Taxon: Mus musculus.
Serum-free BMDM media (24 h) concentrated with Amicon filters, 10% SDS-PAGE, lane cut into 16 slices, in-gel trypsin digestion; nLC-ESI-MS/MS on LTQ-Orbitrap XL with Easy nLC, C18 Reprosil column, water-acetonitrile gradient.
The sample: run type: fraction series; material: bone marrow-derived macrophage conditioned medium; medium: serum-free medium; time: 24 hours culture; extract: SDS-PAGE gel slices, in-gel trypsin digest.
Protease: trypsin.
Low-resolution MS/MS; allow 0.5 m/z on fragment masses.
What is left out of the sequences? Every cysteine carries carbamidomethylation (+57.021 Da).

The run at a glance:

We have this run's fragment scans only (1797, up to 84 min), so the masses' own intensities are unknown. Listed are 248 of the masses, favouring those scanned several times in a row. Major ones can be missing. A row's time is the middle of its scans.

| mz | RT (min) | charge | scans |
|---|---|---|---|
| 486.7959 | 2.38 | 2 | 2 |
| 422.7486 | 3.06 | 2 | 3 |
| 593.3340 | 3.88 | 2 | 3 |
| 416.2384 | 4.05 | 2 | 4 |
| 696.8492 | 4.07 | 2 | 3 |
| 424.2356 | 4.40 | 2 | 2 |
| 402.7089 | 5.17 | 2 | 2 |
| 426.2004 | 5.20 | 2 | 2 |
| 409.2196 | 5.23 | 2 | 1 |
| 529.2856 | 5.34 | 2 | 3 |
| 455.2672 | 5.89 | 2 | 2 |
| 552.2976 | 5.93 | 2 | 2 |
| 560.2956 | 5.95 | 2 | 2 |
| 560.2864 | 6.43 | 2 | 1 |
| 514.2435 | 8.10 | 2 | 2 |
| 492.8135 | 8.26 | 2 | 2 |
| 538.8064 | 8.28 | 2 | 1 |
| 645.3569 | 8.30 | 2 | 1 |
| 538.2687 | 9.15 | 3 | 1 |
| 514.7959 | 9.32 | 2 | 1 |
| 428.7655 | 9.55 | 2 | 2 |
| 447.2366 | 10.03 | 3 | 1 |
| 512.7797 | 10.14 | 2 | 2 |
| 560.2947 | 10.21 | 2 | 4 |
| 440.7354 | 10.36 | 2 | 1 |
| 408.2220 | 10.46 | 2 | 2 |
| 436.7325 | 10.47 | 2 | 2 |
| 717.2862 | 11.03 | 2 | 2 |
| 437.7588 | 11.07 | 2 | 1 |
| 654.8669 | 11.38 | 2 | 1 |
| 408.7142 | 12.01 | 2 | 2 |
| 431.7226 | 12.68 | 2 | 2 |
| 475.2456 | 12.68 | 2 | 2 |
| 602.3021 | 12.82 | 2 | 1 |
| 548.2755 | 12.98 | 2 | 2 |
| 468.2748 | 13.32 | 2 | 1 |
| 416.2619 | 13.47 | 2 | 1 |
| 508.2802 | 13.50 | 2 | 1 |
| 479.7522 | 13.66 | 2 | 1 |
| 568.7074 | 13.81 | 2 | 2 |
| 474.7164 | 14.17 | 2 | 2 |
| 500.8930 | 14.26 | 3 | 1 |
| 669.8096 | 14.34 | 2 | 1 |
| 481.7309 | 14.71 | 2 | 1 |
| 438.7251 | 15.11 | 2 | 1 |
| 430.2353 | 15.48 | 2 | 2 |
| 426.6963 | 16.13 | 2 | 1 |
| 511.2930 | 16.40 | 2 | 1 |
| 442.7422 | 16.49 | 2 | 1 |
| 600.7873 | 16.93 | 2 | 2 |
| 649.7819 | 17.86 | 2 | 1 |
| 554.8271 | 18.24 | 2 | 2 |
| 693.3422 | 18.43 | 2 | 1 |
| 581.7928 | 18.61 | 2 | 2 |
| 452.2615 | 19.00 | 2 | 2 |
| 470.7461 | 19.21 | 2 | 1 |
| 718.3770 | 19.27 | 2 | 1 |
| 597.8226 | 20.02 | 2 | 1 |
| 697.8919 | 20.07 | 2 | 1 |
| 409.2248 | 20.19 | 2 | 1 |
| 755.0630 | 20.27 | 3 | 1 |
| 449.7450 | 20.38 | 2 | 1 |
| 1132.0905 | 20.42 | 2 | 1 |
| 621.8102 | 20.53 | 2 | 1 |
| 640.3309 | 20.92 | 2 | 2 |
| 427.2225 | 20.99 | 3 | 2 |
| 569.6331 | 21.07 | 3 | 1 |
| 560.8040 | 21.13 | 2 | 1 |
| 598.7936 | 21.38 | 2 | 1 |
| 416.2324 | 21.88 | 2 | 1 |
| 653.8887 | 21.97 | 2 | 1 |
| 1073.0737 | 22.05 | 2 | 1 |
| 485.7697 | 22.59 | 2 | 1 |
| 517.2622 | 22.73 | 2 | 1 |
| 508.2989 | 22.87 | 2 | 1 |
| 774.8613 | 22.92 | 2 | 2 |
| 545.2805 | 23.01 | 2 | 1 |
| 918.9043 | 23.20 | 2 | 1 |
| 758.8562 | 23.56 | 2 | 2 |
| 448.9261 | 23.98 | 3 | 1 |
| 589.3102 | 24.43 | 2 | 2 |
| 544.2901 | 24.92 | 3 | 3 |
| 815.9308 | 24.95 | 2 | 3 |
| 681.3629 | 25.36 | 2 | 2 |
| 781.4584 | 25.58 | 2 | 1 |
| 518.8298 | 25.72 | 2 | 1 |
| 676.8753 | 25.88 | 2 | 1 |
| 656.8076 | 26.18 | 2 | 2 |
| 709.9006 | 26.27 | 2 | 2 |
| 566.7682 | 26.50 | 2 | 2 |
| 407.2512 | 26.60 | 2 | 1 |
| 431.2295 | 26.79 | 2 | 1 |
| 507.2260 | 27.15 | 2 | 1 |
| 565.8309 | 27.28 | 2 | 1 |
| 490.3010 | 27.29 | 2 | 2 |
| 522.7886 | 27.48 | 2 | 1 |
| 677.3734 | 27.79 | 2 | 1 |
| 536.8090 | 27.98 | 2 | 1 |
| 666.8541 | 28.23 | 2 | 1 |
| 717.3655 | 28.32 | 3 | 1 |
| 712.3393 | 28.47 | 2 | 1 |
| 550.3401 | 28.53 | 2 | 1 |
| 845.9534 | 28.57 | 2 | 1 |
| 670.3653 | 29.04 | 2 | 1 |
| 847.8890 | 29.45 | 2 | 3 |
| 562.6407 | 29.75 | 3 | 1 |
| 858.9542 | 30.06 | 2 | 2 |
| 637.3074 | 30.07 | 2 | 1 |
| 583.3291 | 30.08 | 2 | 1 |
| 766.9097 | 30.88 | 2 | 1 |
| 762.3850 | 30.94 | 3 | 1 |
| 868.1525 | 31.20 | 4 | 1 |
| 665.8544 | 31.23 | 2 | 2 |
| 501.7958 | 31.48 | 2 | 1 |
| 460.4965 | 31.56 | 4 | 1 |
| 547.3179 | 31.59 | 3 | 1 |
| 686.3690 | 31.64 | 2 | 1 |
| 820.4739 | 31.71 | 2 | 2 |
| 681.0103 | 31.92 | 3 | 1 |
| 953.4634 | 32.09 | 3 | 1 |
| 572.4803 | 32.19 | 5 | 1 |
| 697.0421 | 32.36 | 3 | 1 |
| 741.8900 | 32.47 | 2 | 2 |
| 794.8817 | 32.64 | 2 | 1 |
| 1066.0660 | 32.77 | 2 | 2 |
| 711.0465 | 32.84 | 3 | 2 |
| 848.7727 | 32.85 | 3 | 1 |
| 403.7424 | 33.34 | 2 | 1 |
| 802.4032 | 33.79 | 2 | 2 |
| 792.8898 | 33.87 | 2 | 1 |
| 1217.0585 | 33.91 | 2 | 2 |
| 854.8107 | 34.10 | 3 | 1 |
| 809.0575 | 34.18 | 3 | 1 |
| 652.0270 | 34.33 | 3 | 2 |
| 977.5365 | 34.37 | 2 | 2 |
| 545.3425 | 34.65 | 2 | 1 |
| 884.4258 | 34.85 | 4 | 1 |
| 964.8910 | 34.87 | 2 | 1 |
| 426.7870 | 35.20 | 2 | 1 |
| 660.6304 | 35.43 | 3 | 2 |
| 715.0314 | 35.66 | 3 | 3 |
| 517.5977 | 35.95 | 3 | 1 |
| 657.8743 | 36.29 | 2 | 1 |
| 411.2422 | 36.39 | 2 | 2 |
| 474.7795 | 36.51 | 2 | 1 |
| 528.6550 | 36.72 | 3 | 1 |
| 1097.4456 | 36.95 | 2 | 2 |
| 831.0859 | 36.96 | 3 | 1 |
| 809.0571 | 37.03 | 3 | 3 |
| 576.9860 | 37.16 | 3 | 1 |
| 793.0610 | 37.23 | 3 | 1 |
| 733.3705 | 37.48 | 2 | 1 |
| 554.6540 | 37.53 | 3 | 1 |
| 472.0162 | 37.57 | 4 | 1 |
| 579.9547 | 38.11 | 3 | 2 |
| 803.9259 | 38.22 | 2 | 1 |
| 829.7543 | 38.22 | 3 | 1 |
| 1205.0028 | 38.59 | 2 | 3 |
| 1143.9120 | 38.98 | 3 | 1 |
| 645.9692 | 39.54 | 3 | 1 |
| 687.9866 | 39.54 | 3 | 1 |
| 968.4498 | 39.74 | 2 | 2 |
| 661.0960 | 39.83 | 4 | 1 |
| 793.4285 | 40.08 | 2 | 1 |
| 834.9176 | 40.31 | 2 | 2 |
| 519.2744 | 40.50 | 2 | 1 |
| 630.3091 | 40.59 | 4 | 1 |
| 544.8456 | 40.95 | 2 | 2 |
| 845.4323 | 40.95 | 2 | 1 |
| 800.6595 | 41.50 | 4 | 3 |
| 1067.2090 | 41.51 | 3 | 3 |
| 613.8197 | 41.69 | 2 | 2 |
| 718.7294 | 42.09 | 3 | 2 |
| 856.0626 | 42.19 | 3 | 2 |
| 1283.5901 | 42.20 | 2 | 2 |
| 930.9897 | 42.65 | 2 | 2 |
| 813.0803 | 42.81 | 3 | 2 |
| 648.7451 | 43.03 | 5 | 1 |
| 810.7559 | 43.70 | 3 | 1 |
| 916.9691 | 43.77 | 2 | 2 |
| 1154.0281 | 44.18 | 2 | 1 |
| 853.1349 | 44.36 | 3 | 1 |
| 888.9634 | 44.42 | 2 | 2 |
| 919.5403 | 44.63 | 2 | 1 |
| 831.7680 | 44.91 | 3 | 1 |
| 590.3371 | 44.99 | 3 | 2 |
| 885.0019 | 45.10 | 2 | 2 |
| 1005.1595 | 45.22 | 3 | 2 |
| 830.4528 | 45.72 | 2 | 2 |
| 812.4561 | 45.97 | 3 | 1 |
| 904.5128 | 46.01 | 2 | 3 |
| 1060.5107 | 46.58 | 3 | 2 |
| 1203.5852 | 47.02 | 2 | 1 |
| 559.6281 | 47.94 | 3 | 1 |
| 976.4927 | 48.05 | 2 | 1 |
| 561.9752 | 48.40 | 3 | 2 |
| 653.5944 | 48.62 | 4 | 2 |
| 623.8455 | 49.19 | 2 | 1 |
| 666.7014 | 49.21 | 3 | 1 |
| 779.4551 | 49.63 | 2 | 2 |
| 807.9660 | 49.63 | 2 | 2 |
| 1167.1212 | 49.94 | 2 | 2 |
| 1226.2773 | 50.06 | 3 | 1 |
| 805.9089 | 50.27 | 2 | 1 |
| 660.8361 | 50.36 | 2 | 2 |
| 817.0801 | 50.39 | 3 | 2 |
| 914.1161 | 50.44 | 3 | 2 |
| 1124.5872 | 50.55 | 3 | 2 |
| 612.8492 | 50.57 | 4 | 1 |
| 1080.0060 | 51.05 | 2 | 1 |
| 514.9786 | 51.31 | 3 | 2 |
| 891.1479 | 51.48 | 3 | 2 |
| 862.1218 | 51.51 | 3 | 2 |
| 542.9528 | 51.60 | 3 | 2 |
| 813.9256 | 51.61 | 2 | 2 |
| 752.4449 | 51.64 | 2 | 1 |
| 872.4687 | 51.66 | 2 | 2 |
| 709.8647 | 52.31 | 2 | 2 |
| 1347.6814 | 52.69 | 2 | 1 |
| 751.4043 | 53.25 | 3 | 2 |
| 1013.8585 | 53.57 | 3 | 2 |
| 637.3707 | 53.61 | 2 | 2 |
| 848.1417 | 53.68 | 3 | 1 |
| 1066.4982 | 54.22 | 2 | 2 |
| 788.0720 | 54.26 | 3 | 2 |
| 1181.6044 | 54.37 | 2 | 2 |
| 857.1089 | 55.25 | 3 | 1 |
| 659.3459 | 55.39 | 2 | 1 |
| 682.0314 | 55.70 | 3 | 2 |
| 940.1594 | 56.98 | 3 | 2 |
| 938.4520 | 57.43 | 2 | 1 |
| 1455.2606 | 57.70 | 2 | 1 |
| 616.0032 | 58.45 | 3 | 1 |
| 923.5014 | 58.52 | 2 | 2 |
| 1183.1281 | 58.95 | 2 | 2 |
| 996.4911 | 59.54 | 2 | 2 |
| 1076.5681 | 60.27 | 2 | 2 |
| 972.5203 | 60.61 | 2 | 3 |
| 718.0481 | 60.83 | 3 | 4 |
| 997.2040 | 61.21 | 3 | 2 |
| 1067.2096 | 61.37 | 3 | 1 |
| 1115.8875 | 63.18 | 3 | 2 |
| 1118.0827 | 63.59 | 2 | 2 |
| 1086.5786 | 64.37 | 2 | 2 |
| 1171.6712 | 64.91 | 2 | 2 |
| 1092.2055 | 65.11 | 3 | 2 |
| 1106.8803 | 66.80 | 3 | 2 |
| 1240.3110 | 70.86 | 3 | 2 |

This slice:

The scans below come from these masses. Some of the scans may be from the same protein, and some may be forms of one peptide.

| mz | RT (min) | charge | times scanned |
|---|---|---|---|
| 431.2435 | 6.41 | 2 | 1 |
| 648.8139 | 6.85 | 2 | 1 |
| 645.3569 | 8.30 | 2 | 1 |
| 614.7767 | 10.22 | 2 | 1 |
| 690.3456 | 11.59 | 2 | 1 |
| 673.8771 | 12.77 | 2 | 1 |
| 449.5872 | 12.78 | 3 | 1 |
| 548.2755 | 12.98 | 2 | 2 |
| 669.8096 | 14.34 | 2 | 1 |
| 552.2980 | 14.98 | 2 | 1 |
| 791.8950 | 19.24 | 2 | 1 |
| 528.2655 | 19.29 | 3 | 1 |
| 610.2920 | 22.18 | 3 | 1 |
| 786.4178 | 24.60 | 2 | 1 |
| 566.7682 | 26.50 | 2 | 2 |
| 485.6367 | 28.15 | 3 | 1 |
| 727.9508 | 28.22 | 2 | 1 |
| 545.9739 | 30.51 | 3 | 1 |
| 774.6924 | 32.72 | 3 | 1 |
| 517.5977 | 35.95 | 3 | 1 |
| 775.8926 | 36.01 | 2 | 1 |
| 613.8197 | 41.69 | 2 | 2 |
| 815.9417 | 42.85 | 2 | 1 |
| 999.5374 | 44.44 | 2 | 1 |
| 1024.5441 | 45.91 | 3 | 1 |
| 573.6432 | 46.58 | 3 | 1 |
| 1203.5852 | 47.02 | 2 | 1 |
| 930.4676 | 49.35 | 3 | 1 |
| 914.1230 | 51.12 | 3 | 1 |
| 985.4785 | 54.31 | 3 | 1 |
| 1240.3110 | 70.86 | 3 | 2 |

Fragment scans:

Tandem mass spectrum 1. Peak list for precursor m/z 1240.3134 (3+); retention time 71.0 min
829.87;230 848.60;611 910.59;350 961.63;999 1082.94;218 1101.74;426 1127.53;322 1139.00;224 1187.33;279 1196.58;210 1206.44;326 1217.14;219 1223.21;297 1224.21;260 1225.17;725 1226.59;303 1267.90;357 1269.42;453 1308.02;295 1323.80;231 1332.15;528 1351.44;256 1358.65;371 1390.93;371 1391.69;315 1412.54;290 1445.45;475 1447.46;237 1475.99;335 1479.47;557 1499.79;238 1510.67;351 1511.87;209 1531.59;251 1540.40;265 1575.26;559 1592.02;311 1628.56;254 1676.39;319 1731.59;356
Identified fragments: [(848.60, "y8"), (961.63, "y9"), (910.59, "y16++"), (1139.00, "y20++"), (1332.15, "y23++"), (1510.67, "y26++"), (1575.26, "y27++"), (1731.59, "y30++"), (829.87, "b14++")]
Sequences that fit: {"EKIEAELQDICNDVLELLDKYLILNATQAESK": "probable, 90%"}

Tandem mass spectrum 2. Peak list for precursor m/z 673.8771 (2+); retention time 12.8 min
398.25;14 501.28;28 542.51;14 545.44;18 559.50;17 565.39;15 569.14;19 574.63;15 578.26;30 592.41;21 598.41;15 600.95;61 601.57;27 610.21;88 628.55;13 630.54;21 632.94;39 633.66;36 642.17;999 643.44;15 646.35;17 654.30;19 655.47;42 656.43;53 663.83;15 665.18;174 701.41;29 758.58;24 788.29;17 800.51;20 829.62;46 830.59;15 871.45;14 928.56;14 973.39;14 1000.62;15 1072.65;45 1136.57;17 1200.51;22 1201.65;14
Identified fragments: [(630.54, "y6"), (701.41, "y7"), (610.21, "y12++"), (665.18, "p-H2O++")]
Sequences that fit: {"KAM[Oxidation]EAVAAQGKVK": "confident, 98%"}

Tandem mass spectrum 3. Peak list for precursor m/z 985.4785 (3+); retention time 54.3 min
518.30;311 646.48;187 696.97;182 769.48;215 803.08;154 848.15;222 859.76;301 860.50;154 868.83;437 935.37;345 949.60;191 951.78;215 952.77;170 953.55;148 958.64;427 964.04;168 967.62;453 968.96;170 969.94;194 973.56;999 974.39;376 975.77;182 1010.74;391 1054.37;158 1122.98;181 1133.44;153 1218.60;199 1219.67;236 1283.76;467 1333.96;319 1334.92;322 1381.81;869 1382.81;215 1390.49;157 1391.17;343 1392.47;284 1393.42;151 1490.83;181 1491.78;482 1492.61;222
Identified fragments: [(518.30, "y4"), (646.48, "y5"), (848.15, "y7"), (935.37, "y8"), (975.77, "y17++"), (1392.47, "b13"), (696.97, "b13++"), (1491.78, "b14"), (859.76, "b17++"), (1010.74, "b19++"), (1054.37, "b20++"), (1283.76, "b24++"), (1333.96, "b25++"), (1390.49, "b26++"), (1381.81, "b26-H2O++"), (1393.42, "b13 isotope"), (1492.61, "b14 isotope")]
Sequences that fit: {"[Acetyl]-M[Oxidation]NSAGADEIGKLFVGGLDWSTTQETLR": "confident, 99%"}

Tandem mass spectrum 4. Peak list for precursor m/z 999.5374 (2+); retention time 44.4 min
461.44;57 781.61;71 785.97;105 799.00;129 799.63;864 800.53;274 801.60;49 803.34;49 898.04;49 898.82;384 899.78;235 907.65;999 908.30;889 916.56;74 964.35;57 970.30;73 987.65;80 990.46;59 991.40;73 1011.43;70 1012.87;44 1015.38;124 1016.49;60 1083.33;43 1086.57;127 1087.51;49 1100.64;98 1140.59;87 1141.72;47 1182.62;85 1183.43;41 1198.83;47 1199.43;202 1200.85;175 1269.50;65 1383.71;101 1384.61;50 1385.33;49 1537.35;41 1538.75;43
Identified fragments: [(461.44, "y4"), (799.63, "y7"), (1011.43, "y9"), (1140.59, "y10"), (1269.50, "y11"), (1383.71, "y12"), (907.65, "y15++"), (987.65, "b8"), (1100.64, "b9"), (1199.43, "b10"), (781.61, "y7-H2O"), (970.30, "b8-NH3"), (1083.33, "b9-NH3"), (1182.62, "b10-NH3"), (898.82, "y8 or y15-H2O++"), (990.46, "p-H2O++"), (800.53, "y7 isotope"), (1141.72, "y10 isotope"), (1183.43, "b10-NH3 isotope"), (1384.61, "y12 isotope")]
Sequences that fit: {"ALPFWNEEIVPQIKEGK": "confident, 99%"}

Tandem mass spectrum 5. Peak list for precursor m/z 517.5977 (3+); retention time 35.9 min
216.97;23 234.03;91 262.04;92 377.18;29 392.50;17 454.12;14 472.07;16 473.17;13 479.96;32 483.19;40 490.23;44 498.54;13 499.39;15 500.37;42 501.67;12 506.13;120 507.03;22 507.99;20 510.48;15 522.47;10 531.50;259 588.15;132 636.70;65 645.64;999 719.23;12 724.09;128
Identified fragments: [(483.19, "y8++"), (588.15, "y10++"), (645.64, "y11++"), (479.96, "y12+++"), (262.04, "b2"), (377.18, "b3"), (490.23, "b4"), (234.03, "a2"), (531.50, "y9++ or y4")]
Sequences that fit: {"NFDIPKGM[Oxidation]TGIWR": "confident, 99%"}

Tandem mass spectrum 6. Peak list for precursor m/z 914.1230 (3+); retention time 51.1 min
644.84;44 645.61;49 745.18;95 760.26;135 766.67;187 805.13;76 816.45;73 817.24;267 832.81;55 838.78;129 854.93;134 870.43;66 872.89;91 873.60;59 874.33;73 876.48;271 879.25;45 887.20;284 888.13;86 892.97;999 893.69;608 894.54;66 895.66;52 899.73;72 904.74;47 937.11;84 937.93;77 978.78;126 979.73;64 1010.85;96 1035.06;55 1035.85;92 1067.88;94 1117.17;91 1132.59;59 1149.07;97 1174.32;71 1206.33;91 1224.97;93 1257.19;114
Identified fragments: [(1132.59, "y10"), (644.84, "y11++"), (816.45, "y14++"), (872.89, "y15++"), (937.11, "y16++"), (1010.85, "y17++"), (1149.07, "y19++"), (1206.33, "y20++"), (805.13, "b13++"), (760.26, "y13++ or y19-H2O+++")]
Sequences that fit: {"DLTDYLM[Oxidation]KILTERGYSFTTTAER": "probable, 90%"}

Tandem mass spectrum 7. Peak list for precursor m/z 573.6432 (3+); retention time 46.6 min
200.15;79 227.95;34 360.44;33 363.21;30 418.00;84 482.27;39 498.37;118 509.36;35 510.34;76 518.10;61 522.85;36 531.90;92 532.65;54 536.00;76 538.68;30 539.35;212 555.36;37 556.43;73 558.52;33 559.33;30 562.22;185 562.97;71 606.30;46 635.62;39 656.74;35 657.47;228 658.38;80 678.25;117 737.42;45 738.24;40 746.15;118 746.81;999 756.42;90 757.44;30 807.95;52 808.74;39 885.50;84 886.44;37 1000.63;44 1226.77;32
Identified fragments: [(363.21, "y3"), (510.34, "y4"), (657.47, "y5"), (756.42, "y6"), (885.50, "y7"), (1000.63, "y8"), (1226.77, "y10"), (678.25, "y11++"), (746.81, "y12++"), (498.37, "y12+++"), (606.30, "b5"), (360.44, "b6++"), (418.00, "b7++"), (531.90, "b9++"), (737.42, "y12-H2O++"), (522.85, "b9-H2O++"), (200.15, "a2"), (658.38, "y5 isotope"), (757.44, "y6 isotope"), (886.44, "y7 isotope")]
Sequences that fit: {"NIHKLLDEVFFSEK": "confident, 99%"}

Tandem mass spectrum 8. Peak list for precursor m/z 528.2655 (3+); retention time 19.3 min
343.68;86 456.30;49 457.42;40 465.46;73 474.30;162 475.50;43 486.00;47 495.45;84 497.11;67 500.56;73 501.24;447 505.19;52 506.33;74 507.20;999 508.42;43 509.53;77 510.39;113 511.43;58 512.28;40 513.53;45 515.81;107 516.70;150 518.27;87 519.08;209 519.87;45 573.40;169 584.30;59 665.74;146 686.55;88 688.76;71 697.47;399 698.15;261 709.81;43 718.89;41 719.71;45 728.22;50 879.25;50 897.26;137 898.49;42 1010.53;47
Identified fragments: [(474.30, "y4"), (573.40, "y5"), (686.55, "y6"), (343.68, "y6++"), (515.81, "y9++"), (697.47, "y12++"), (897.26, "b7"), (1010.53, "b8"), (718.89, "b12++"), (507.20, "y9-H2O++ or y9-NH3++"), (475.50, "y4 isotope")]
Sequences that fit: {"[Acetyl]-M[Oxidation]TM[Oxidation]DKSELVQKAK": "confident, 99%"}

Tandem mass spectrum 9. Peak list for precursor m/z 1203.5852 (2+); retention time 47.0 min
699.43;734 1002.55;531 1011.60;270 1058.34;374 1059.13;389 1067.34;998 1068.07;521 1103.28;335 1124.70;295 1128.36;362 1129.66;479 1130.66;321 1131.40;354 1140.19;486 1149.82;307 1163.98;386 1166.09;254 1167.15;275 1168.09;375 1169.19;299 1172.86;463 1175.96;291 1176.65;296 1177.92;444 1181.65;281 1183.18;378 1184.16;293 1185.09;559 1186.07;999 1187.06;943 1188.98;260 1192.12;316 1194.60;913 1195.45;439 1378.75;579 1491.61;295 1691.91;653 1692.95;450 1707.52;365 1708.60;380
Identified fragments: [(699.43, "y7"), (1128.36, "y10"), (1378.75, "y12"), (1491.61, "y13"), (1691.91, "y15"), (1067.34, "y19++"), (1124.70, "y20++"), (1011.60, "b10-NH3"), (1194.60, "p-H2O++"), (1692.95, "y15 isotope")]
Sequences that fit: {"SADLNVDSIISYWKDHGAASEK": "probable, 90%"}

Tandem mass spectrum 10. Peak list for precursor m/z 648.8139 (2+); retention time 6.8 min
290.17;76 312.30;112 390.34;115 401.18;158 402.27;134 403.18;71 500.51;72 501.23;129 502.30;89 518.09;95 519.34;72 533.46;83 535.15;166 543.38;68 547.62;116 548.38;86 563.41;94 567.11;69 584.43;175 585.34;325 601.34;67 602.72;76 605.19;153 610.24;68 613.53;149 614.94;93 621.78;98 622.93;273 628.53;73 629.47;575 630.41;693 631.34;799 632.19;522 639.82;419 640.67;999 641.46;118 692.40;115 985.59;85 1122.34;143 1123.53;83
Identified fragments: [(312.30, "y2"), (563.41, "y4"), (692.40, "y5"), (613.53, "y9++"), (605.19, "b5"), (985.59, "b8"), (1122.34, "b9"), (639.82, "p-H2O++"), (1123.53, "b9 isotope")]
Sequences that fit: {"ANQYKENHHR": "probable, 95%"}

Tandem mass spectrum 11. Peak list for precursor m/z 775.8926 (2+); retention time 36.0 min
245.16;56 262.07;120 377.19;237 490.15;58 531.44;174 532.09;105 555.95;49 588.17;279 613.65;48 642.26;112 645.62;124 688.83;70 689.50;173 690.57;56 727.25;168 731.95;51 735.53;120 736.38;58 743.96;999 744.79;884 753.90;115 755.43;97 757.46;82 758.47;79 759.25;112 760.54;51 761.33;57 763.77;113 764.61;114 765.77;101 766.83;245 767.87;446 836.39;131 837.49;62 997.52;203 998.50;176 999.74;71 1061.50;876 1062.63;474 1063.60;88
The same neutral mass as scan 5, in a different charge state and at about the same time. Recurring here: that scan's b2, b3, b4 and y11++.
Identified fragments: [(836.39, "y7"), (1061.50, "y9"), (645.62, "y11++"), (262.07, "b2"), (377.19, "b3"), (490.15, "b4"), (688.83, "b12++"), (761.33, "y6-H2O"), (245.16, "b2-NH3"), (755.43, "b7-NH3"), (531.44, "y9++ or y4"), (766.83, "p-H2O++"), (767.87, "p-NH3++"), (837.49, "y7 isotope"), (1062.63, "y9 isotope")]
Sequences that fit: {"NFDIPKGM[Oxidation]TGIWR": "confident, 99%"}

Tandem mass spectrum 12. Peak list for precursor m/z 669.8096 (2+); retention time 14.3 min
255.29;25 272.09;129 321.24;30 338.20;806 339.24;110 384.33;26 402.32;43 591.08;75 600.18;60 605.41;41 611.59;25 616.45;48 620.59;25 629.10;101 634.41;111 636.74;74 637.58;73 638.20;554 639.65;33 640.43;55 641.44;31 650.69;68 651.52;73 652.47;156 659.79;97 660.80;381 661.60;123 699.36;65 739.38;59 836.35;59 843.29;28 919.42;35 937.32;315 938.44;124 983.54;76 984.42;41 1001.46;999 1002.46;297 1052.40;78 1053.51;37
Identified fragments: [(338.20, "y2"), (600.18, "y4"), (699.36, "y5"), (836.35, "y6"), (937.32, "y7"), (1052.40, "y8"), (634.41, "y10++"), (402.32, "b4"), (640.43, "b6"), (739.38, "b7"), (1001.46, "b9"), (321.24, "y2-NH3"), (919.42, "y7-H2O"), (384.33, "b4-H2O"), (983.54, "b9-H2O"), (660.80, "p-H2O++"), (938.44, "y7 isotope"), (1002.46, "b9 isotope"), (1053.51, "y8 isotope")]
Sequences that fit: {"ASKDTHVM[Oxidation]DYR": "confident, 99%"}

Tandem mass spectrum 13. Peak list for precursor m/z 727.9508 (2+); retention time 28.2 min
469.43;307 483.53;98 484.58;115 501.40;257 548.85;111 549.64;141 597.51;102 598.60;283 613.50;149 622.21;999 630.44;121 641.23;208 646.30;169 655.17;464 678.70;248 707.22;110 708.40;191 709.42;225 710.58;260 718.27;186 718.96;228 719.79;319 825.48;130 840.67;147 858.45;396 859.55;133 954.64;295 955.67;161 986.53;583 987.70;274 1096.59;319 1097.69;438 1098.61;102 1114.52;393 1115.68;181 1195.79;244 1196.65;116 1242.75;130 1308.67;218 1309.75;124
Identified fragments: [(501.40, "y4"), (630.44, "y5"), (858.45, "y7"), (986.53, "y8"), (1114.52, "y9"), (1242.75, "y10"), (622.21, "y10++"), (678.70, "y11++"), (469.43, "b4"), (597.51, "b5"), (825.48, "b7"), (954.64, "b8"), (1195.79, "b10"), (598.60, "b10++"), (1308.67, "b11"), (655.17, "b11++"), (708.40, "b6-H2O"), (709.42, "b6-NH3"), (718.96, "p-H2O++"), (719.79, "p-NH3++"), (859.55, "y7 isotope"), (955.67, "b8 isotope"), (987.70, "y8 isotope"), (1115.68, "y9 isotope"), (1196.65, "b10 isotope"), (1309.75, "b11 isotope")]
Sequences that fit: {"VLKQKEVEQLIK": "confident, 99%"}

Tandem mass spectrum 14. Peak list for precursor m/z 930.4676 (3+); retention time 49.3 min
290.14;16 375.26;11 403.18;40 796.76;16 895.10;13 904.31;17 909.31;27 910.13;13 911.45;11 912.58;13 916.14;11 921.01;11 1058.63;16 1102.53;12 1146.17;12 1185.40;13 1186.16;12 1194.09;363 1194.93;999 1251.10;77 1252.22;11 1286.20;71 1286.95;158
Identified fragments: [(1194.09, "y22++"), (1251.10, "y23++"), (1286.20, "y24++"), (290.14, "b3"), (403.18, "b4")]
Sequences that fit: {"AM[Oxidation]ALPSSGEGLAFFTFPNIDSPTKFK": "possible, 60%"}

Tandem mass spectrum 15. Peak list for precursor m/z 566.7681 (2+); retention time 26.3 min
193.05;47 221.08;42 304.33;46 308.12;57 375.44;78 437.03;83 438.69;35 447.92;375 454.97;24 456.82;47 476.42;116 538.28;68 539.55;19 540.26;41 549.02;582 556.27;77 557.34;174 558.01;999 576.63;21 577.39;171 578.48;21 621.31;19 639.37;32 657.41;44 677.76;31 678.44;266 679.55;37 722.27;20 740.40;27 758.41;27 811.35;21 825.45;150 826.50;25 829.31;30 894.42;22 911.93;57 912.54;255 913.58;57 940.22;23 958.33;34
Identified fragments: [(304.33, "y2"), (375.44, "y3"), (476.42, "y4"), (577.39, "y5"), (678.44, "y6"), (825.45, "y7"), (912.54, "y8"), (456.82, "y8++"), (221.08, "b2"), (308.12, "b3"), (556.27, "b5"), (657.41, "b6"), (758.41, "b7"), (829.31, "b8"), (958.33, "b9"), (894.42, "y8-H2O"), (447.92, "y8-H2O++"), (437.03, "b4-H2O"), (639.37, "b6-H2O"), (740.40, "b7-H2O"), (811.35, "b8-H2O"), (193.05, "a2"), (558.01, "p-H2O++"), (578.48, "y5 isotope"), (679.55, "y6 isotope"), (826.50, "y7 isotope"), (913.58, "y8 isotope")]
Sequences that fit: {"GYSFTTTAER": "confident, 99%"}

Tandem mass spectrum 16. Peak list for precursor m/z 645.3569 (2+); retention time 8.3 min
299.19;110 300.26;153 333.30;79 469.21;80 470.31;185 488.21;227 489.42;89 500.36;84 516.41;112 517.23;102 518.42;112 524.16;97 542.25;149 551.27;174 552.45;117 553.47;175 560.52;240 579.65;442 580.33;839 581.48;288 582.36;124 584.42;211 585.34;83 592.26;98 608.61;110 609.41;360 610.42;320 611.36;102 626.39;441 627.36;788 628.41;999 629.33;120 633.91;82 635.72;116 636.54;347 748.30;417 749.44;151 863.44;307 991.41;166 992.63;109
Identified fragments: [(748.30, "y8"), (863.44, "y9"), (991.41, "y10"), (560.52, "y11++"), (299.19, "b3"), (542.25, "b5"), (524.16, "b5-H2O"), (636.54, "p-H2O++"), (749.44, "y8 isotope")]
Sequences that fit: {"AVKKDPSASATSK": "probable, 90%"}

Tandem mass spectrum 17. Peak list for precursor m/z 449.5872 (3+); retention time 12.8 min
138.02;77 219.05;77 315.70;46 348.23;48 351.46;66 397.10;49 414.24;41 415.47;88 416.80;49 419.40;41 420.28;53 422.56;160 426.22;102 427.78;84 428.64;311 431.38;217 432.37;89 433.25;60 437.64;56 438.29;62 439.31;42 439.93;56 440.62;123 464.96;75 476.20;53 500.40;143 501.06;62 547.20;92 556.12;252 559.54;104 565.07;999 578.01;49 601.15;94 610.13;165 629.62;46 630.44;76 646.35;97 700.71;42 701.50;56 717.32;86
Identified fragments: no assignments
Sequences that fit: unidentified

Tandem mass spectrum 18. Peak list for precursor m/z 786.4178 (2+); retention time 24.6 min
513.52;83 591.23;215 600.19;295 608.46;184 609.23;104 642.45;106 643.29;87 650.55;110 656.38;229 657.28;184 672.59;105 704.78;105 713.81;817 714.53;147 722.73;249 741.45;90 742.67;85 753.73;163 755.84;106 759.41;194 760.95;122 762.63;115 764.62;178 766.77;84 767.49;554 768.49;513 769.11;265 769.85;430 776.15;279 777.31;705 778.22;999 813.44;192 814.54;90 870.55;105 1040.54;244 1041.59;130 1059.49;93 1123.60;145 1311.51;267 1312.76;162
Identified fragments: [(759.41, "y8"), (1059.49, "y10"), (608.46, "y11++"), (650.55, "b5"), (813.44, "b6"), (870.55, "b7"), (1040.54, "b9"), (1311.51, "b12"), (713.81, "b13++"), (741.45, "y8-H2O"), (1123.60, "b10-H2O"), (777.31, "p-H2O++"), (778.22, "p-NH3++"), (814.54, "b6 isotope"), (1041.59, "b9 isotope")]
Sequences that fit: {"LNERHYGGLTGLNK": "confident, 99%"}

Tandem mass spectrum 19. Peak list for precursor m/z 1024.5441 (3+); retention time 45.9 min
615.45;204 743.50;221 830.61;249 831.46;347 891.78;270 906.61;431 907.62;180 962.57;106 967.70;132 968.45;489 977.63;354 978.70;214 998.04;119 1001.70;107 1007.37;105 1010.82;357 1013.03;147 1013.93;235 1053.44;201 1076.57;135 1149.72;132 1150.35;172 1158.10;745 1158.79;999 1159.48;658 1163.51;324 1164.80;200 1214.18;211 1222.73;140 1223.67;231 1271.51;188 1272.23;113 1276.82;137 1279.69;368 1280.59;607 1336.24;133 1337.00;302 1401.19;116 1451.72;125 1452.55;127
Identified fragments: [(615.45, "y6"), (743.50, "y7"), (906.61, "y8"), (977.63, "y9"), (1076.57, "y10"), (1276.82, "y12"), (830.61, "y15++"), (1053.44, "y19++"), (1158.10, "y21++"), (1222.73, "y22++"), (1401.19, "y25++"), (1451.72, "y26++"), (967.70, "b9"), (1279.69, "y23++ or b12-H2O"), (907.62, "y8 isotope"), (978.70, "y9 isotope")]
Sequences that fit: {"AVTELNEPLSNEDRNLLSVAYKNVVGAR": "confident, 99%"}

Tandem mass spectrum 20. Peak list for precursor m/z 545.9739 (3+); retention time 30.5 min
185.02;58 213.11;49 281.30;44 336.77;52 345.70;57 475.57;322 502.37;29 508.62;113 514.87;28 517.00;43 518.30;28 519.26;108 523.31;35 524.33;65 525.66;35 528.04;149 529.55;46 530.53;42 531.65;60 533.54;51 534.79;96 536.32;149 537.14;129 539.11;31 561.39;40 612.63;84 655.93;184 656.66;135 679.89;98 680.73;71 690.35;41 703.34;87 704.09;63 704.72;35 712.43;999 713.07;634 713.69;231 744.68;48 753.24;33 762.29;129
Identified fragments: [(561.39, "y5"), (281.30, "y5++"), (690.35, "y6"), (345.70, "y6++"), (612.63, "y10++"), (655.93, "y11++"), (712.43, "y12++"), (475.57, "y12+++"), (762.29, "y13++"), (508.62, "y13+++"), (213.11, "b2"), (703.34, "y12-H2O++"), (523.31, "b5-H2O"), (524.33, "b5-NH3")]
Sequences that fit: {"LVLSKLYEEGSNKR": "probable, 90%"}

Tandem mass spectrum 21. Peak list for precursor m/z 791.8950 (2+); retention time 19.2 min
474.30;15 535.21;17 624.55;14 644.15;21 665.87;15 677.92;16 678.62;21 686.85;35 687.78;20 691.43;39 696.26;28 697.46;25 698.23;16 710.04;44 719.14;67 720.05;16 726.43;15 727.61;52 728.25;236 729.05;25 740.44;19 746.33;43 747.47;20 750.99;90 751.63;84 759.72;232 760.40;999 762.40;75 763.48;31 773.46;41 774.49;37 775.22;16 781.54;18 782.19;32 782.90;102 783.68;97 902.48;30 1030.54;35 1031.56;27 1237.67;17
Identified fragments: [(474.30, "y4"), (902.48, "y8"), (1030.54, "y9"), (750.99, "b6-NH3"), (782.90, "p-H2O++"), (1031.56, "y9 isotope")]
Sequences that fit: {"[Acetyl]-M[Oxidation]TM[Oxidation]DKSELVQKAK": "confident, 99%"}

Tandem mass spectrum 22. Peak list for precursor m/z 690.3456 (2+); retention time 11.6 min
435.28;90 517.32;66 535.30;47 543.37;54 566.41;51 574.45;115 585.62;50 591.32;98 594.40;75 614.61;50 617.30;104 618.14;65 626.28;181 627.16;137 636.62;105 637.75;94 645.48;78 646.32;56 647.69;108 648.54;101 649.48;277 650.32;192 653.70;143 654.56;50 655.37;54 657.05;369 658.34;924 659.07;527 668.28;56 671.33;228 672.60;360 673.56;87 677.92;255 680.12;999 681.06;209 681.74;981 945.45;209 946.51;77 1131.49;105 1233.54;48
Identified fragments: [(517.32, "y4"), (645.48, "y5"), (945.45, "y8"), (1131.49, "y10"), (566.41, "y10++"), (435.28, "b4"), (1233.54, "b11"), (617.30, "b11++"), (681.74, "p-H2O++"), (946.51, "y8 isotope")]
Sequences that fit: {"TM[Oxidation]ADGNEKKLEK": "probable, 90%"}

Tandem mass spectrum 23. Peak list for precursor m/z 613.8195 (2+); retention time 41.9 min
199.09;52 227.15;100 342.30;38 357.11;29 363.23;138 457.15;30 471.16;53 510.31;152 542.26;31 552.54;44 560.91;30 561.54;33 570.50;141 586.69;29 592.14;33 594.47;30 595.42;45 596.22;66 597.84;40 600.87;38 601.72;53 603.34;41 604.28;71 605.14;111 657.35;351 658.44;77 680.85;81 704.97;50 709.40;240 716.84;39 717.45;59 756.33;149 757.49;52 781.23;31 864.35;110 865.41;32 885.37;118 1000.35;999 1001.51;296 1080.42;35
Relative to scan 7, this peptide measures about 492.28 Da lighter. Shared peaks include that scan's y3, y4, y5, y6, y7 and y8.
Identified fragments: [(363.23, "y3"), (510.31, "y4"), (657.35, "y5"), (756.33, "y6"), (885.37, "y7"), (1000.35, "y8"), (227.15, "b2"), (342.30, "b3"), (471.16, "b4"), (570.50, "b5"), (717.45, "b6"), (864.35, "b7"), (1080.42, "b9"), (199.09, "a2"), (542.26, "a5"), (658.44, "y5 isotope"), (757.49, "y6 isotope"), (865.41, "b7 isotope"), (1001.51, "y8 isotope")]
Sequences that fit: {"LLDEVFFSEK": "confident, 99%"}

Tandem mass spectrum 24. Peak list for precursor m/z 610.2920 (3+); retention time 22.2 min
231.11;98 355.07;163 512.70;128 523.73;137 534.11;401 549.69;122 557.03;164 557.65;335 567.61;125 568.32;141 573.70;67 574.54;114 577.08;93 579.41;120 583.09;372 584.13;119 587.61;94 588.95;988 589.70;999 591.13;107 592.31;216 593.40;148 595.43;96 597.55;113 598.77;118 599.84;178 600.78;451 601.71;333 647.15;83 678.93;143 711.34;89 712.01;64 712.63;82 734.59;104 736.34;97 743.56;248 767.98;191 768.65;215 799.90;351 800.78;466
Identified fragments: [(583.09, "y4"), (712.01, "y5"), (678.93, "y10++"), (743.56, "y11++"), (799.90, "y12++"), (231.11, "b2"), (584.13, "y4 isotope")]
Sequences that fit: {"TEIEKLQM[Oxidation]KEM[Oxidation]TCR": "probable, 90%"}

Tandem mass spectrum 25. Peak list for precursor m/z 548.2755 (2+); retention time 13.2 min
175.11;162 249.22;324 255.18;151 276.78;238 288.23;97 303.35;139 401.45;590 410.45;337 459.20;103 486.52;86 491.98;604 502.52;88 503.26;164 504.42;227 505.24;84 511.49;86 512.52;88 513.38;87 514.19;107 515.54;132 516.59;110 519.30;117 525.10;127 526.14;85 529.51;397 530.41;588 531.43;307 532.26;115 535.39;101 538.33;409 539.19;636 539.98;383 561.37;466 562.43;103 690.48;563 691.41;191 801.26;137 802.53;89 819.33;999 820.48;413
Against scan 20, the neutral mass is about 540.36 Da lighter. Shared peaks include scan 20's y5 and y6. Moved by the same mass, divided by the ion's charge: that scan's y13++ to 491.98 (y8++ here).
Identified fragments: [(175.11, "y1"), (303.35, "y2"), (504.42, "y4"), (561.37, "y5"), (690.48, "y6"), (819.33, "y7"), (410.45, "y7++"), (491.98, "y8++"), (535.39, "b4"), (249.22, "a2"), (539.19, "p-H2O++"), (505.24, "y4 isotope"), (562.43, "y5 isotope"), (691.41, "y6 isotope"), (820.48, "y7 isotope")]
Sequences that fit: {"LYEEGSNKR": "confident, 99%"}

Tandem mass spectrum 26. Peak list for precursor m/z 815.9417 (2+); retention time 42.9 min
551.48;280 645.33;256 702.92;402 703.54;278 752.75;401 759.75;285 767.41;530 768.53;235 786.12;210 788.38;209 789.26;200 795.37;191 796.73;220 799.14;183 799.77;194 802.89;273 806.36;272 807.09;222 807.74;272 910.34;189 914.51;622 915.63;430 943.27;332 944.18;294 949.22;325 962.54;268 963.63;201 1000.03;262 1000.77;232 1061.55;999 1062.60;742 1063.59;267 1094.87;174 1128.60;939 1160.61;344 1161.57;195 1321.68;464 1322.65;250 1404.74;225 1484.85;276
Against scan 23, this peptide measures about 404.24 Da heavier. Moved by the same mass: that scan's b9 to 1484.85 (b12 here), y3 to 767.41 (y6 here), y4 to 914.51 (y7 here), y5 to 1061.55 (y8 here), y6 to 1160.61 (y9 here).
Identified fragments: [(551.48, "y4"), (767.41, "y6"), (914.51, "y7"), (1061.55, "y8"), (1160.61, "y9"), (645.33, "y10++"), (1404.74, "y11"), (702.92, "y11++"), (1321.68, "b11"), (1484.85, "b12"), (807.09, "p-H2O++"), (768.53, "y6 isotope"), (915.63, "y7 isotope"), (1062.60, "y8 isotope"), (1161.57, "y9 isotope"), (1322.65, "b11 isotope")]
Sequences that fit: {"LLDEVFFSEKIYK": "confident, 99%"}

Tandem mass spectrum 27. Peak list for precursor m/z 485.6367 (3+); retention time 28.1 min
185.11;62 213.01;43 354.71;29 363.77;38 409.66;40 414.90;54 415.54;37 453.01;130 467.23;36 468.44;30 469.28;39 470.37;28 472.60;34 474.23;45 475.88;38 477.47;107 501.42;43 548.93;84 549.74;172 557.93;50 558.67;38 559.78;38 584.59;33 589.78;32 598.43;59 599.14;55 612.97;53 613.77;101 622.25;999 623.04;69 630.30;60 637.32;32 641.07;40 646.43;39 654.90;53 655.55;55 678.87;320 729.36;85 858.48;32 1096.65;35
Same neutral mass as scan 13, at another charge and at about the same time. The peaks in common include that scan's b4, b10++, b11++, y4, y5, y7, y10++ and y11++.
Identified fragments: [(501.42, "y4"), (630.30, "y5"), (729.36, "y6"), (858.48, "y7"), (557.93, "y9++"), (622.25, "y10++"), (678.87, "y11++"), (453.01, "y11+++"), (213.01, "b2"), (469.28, "b4"), (363.77, "b6++"), (477.47, "b8++"), (598.43, "b10++"), (654.90, "b11++"), (548.93, "y9-H2O++"), (549.74, "y9-NH3++"), (613.77, "y10-NH3++"), (354.71, "b6-H2O++"), (185.11, "a2")]
Sequences that fit: {"VLKQKEVEQLIK": "confident, 99%"}

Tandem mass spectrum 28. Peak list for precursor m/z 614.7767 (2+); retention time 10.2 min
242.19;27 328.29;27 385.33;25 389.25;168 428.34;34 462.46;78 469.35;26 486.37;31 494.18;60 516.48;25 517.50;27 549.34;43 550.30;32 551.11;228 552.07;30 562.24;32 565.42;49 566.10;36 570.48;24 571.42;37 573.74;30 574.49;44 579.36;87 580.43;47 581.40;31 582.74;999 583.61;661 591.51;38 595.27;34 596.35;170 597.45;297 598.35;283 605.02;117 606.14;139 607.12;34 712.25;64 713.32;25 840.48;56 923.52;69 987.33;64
Identified fragments: [(712.25, "y5"), (840.48, "y6"), (987.33, "y7"), (494.18, "y7++"), (242.19, "b2"), (389.25, "b3"), (517.50, "b4"), (606.14, "p-H2O++"), (713.32, "y5 isotope")]
Sequences that fit: {"LQM[Oxidation]KEM[Oxidation]TCR": "probable, 95%"}

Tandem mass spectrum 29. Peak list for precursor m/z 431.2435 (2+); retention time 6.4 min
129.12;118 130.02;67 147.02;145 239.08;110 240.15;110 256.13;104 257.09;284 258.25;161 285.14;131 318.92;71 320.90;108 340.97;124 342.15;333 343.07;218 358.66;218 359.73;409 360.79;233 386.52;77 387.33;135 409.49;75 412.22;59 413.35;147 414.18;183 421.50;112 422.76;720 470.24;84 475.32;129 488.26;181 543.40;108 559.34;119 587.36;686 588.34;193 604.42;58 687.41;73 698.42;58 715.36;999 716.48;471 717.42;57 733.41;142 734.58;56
Identified fragments: [(147.02, "y1"), (475.32, "y4"), (604.42, "y5"), (387.33, "b3"), (488.26, "b4"), (587.36, "b5"), (715.36, "b6"), (240.15, "b2-H2O"), (470.24, "b4-H2O"), (698.42, "b6-NH3"), (559.34, "a5"), (129.12, "a1 or y1-H2O"), (588.34, "b5 isotope"), (716.48, "b6 isotope")]
Sequences that fit: {"RTETVQK": "probable, 95%"}

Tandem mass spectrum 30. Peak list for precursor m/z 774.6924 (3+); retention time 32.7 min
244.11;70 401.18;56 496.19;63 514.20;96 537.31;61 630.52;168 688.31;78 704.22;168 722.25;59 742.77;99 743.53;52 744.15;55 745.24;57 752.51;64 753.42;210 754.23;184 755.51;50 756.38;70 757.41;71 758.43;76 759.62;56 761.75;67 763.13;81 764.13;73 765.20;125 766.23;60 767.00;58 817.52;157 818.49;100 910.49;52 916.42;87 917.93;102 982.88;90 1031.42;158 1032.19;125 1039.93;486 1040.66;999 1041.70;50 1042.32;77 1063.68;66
Identified fragments: [(244.11, "y2"), (688.31, "y6"), (817.52, "y7"), (916.42, "y8"), (1063.68, "y9"), (722.25, "y17+++"), (910.49, "b8"), (537.31, "b9++"), (630.52, "b10++"), (704.22, "b11++"), (753.42, "b12++"), (982.88, "b16++"), (1039.93, "b17++"), (756.38, "b7-NH3"), (1031.42, "b17-NH3++ or b17-H2O++"), (818.49, "y7 isotope")]
Sequences that fit: {"ASDSKHFHYWFVESQNDPK": "probable, 90%"}

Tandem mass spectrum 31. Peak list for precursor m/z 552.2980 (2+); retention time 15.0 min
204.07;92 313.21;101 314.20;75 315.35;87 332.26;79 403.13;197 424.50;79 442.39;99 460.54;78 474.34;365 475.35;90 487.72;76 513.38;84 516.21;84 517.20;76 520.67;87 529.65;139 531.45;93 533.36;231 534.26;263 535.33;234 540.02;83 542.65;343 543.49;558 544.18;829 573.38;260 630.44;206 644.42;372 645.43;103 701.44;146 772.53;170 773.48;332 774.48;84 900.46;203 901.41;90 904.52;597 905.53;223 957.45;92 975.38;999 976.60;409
Identified fragments: [(204.07, "y2"), (332.26, "y3"), (403.13, "y4"), (474.34, "y5"), (573.38, "y6"), (644.42, "y7"), (773.48, "y8"), (904.52, "y9"), (975.38, "y10"), (460.54, "b4"), (531.45, "b5"), (630.44, "b6"), (701.44, "b7"), (772.53, "b8"), (900.46, "b9"), (957.45, "b10"), (313.21, "b3-H2O"), (442.39, "b4-H2O"), (513.38, "b5-H2O"), (543.49, "p-H2O++"), (544.18, "p-NH3++"), (475.35, "y5 isotope"), (645.43, "y7 isotope"), (774.48, "y8 isotope"), (901.41, "b9 isotope"), (905.53, "y9 isotope")]
Sequences that fit: {"KAMEAVAAQGK": "confident, 99%"}

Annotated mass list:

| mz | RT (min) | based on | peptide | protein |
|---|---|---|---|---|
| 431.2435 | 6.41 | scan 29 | RTETVQK | Clic1 |
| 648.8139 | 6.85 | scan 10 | ANQYKENHHR | Cops7b |
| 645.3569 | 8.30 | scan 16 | AVKKDPSASATSK | Matr3 |
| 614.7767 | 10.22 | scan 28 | LQM[Oxidation]KEM[Oxidation]TCR | Psma3 |
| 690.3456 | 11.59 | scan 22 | TM[Oxidation]ADGNEKKLEK | Ywhah |
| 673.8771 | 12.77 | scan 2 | KAM[Oxidation]EAVAAQGKVK | Pgam1 |
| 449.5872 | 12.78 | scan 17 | not assigned | - |
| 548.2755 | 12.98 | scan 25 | LYEEGSNKR | Psma3 |
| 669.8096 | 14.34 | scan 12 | ASKDTHVM[Oxidation]DYR | Psme2 |
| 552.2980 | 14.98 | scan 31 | KAMEAVAAQGK | Pgam1 (or a close relative) |
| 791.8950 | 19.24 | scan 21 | [Acetyl]-M[Oxidation]TM[Oxidation]DKSELVQKAK | Ywhab |
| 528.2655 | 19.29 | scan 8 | [Acetyl]-M[Oxidation]TM[Oxidation]DKSELVQKAK | Ywhab |
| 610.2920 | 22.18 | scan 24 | TEIEKLQM[Oxidation]KEM[Oxidation]TCR | Psma3 |
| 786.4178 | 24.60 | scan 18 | LNERHYGGLTGLNK | Pgam1 (or a close relative) |
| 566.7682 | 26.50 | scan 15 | GYSFTTTAER | Actb (or a close relative) |
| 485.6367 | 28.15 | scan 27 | VLKQKEVEQLIK | Psma4 |
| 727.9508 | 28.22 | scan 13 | VLKQKEVEQLIK | Psma4 |
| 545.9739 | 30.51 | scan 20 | LVLSKLYEEGSNKR | Psma3 |
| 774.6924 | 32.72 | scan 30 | ASDSKHFHYWFVESQNDPK | Ctsa |
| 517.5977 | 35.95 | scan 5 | NFDIPKGM[Oxidation]TGIWR | Clic4 |
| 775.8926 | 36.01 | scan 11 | NFDIPKGM[Oxidation]TGIWR | Clic4 |
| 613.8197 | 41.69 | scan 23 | LLDEVFFSEK | Psma4 |
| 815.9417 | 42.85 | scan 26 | LLDEVFFSEKIYK | Psma4 |
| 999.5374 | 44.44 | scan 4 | ALPFWNEEIVPQIKEGK | Pgam1 |
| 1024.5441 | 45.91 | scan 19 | AVTELNEPLSNEDRNLLSVAYKNVVGAR | Ywhah |
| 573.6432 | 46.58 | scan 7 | NIHKLLDEVFFSEK | Psma4 |
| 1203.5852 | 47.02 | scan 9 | SADLNVDSIISYWKDHGAASEK | Chil3 |
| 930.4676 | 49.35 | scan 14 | AM[Oxidation]ALPSSGEGLAFFTFPNIDSPTKFK (uncertain) | Hmox1, if the peptide is right |
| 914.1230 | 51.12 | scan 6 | DLTDYLM[Oxidation]KILTERGYSFTTTAER | Actb (or a close relative) |
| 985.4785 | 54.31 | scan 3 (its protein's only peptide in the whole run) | [Acetyl]-M[Oxidation]NSAGADEIGKLFVGGLDWSTTQETLR | Dazap1 (rests on one peptide) |
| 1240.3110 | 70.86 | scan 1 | EKIEAELQDICNDVLELLDKYLILNATQAESK | Ywhab |

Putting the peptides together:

- Scans 1, 8 and 21: 2 peptides of 14-3-3 protein beta/alpha (Ywhab, Q9CQV8). These scans cover residues 1-13 and 86-117 of its 246 residues.
- Scans 2, 4, 18 and 31: 4 peptides of Phosphoglycerate mutase 1 (Pgam1, Q9DBJ1). These scans cover residues 87-100, 163-179 and 241-253 of its 254 residues. 2 of the peptides could also come from a close relative.
- Scans 6 and 15: 2 peptides of Actin, cytoplasmic 1 (Actb, P60710). These scans cover residues 184-206 of its 375 residues. Each could also come from a close relative.
- Scans 7, 13, 23, 26 and 27: 4 peptides of Proteasome subunit alpha type-4 (Psma4, Q9R1P0). These scans cover residues 51-67 and 227-238 of its 261 residues.
- Scans 19 and 22: 2 peptides of 14-3-3 protein eta (Ywhah, P68510). These scans cover residues 29-56 and 70-81 of its 246 residues.
- Scans 20, 24, 25 and 28: 4 peptides of Proteasome subunit alpha type-3 (Psma3, O70435). These scans cover residues 53-66 and 175-188 of its 255 residues.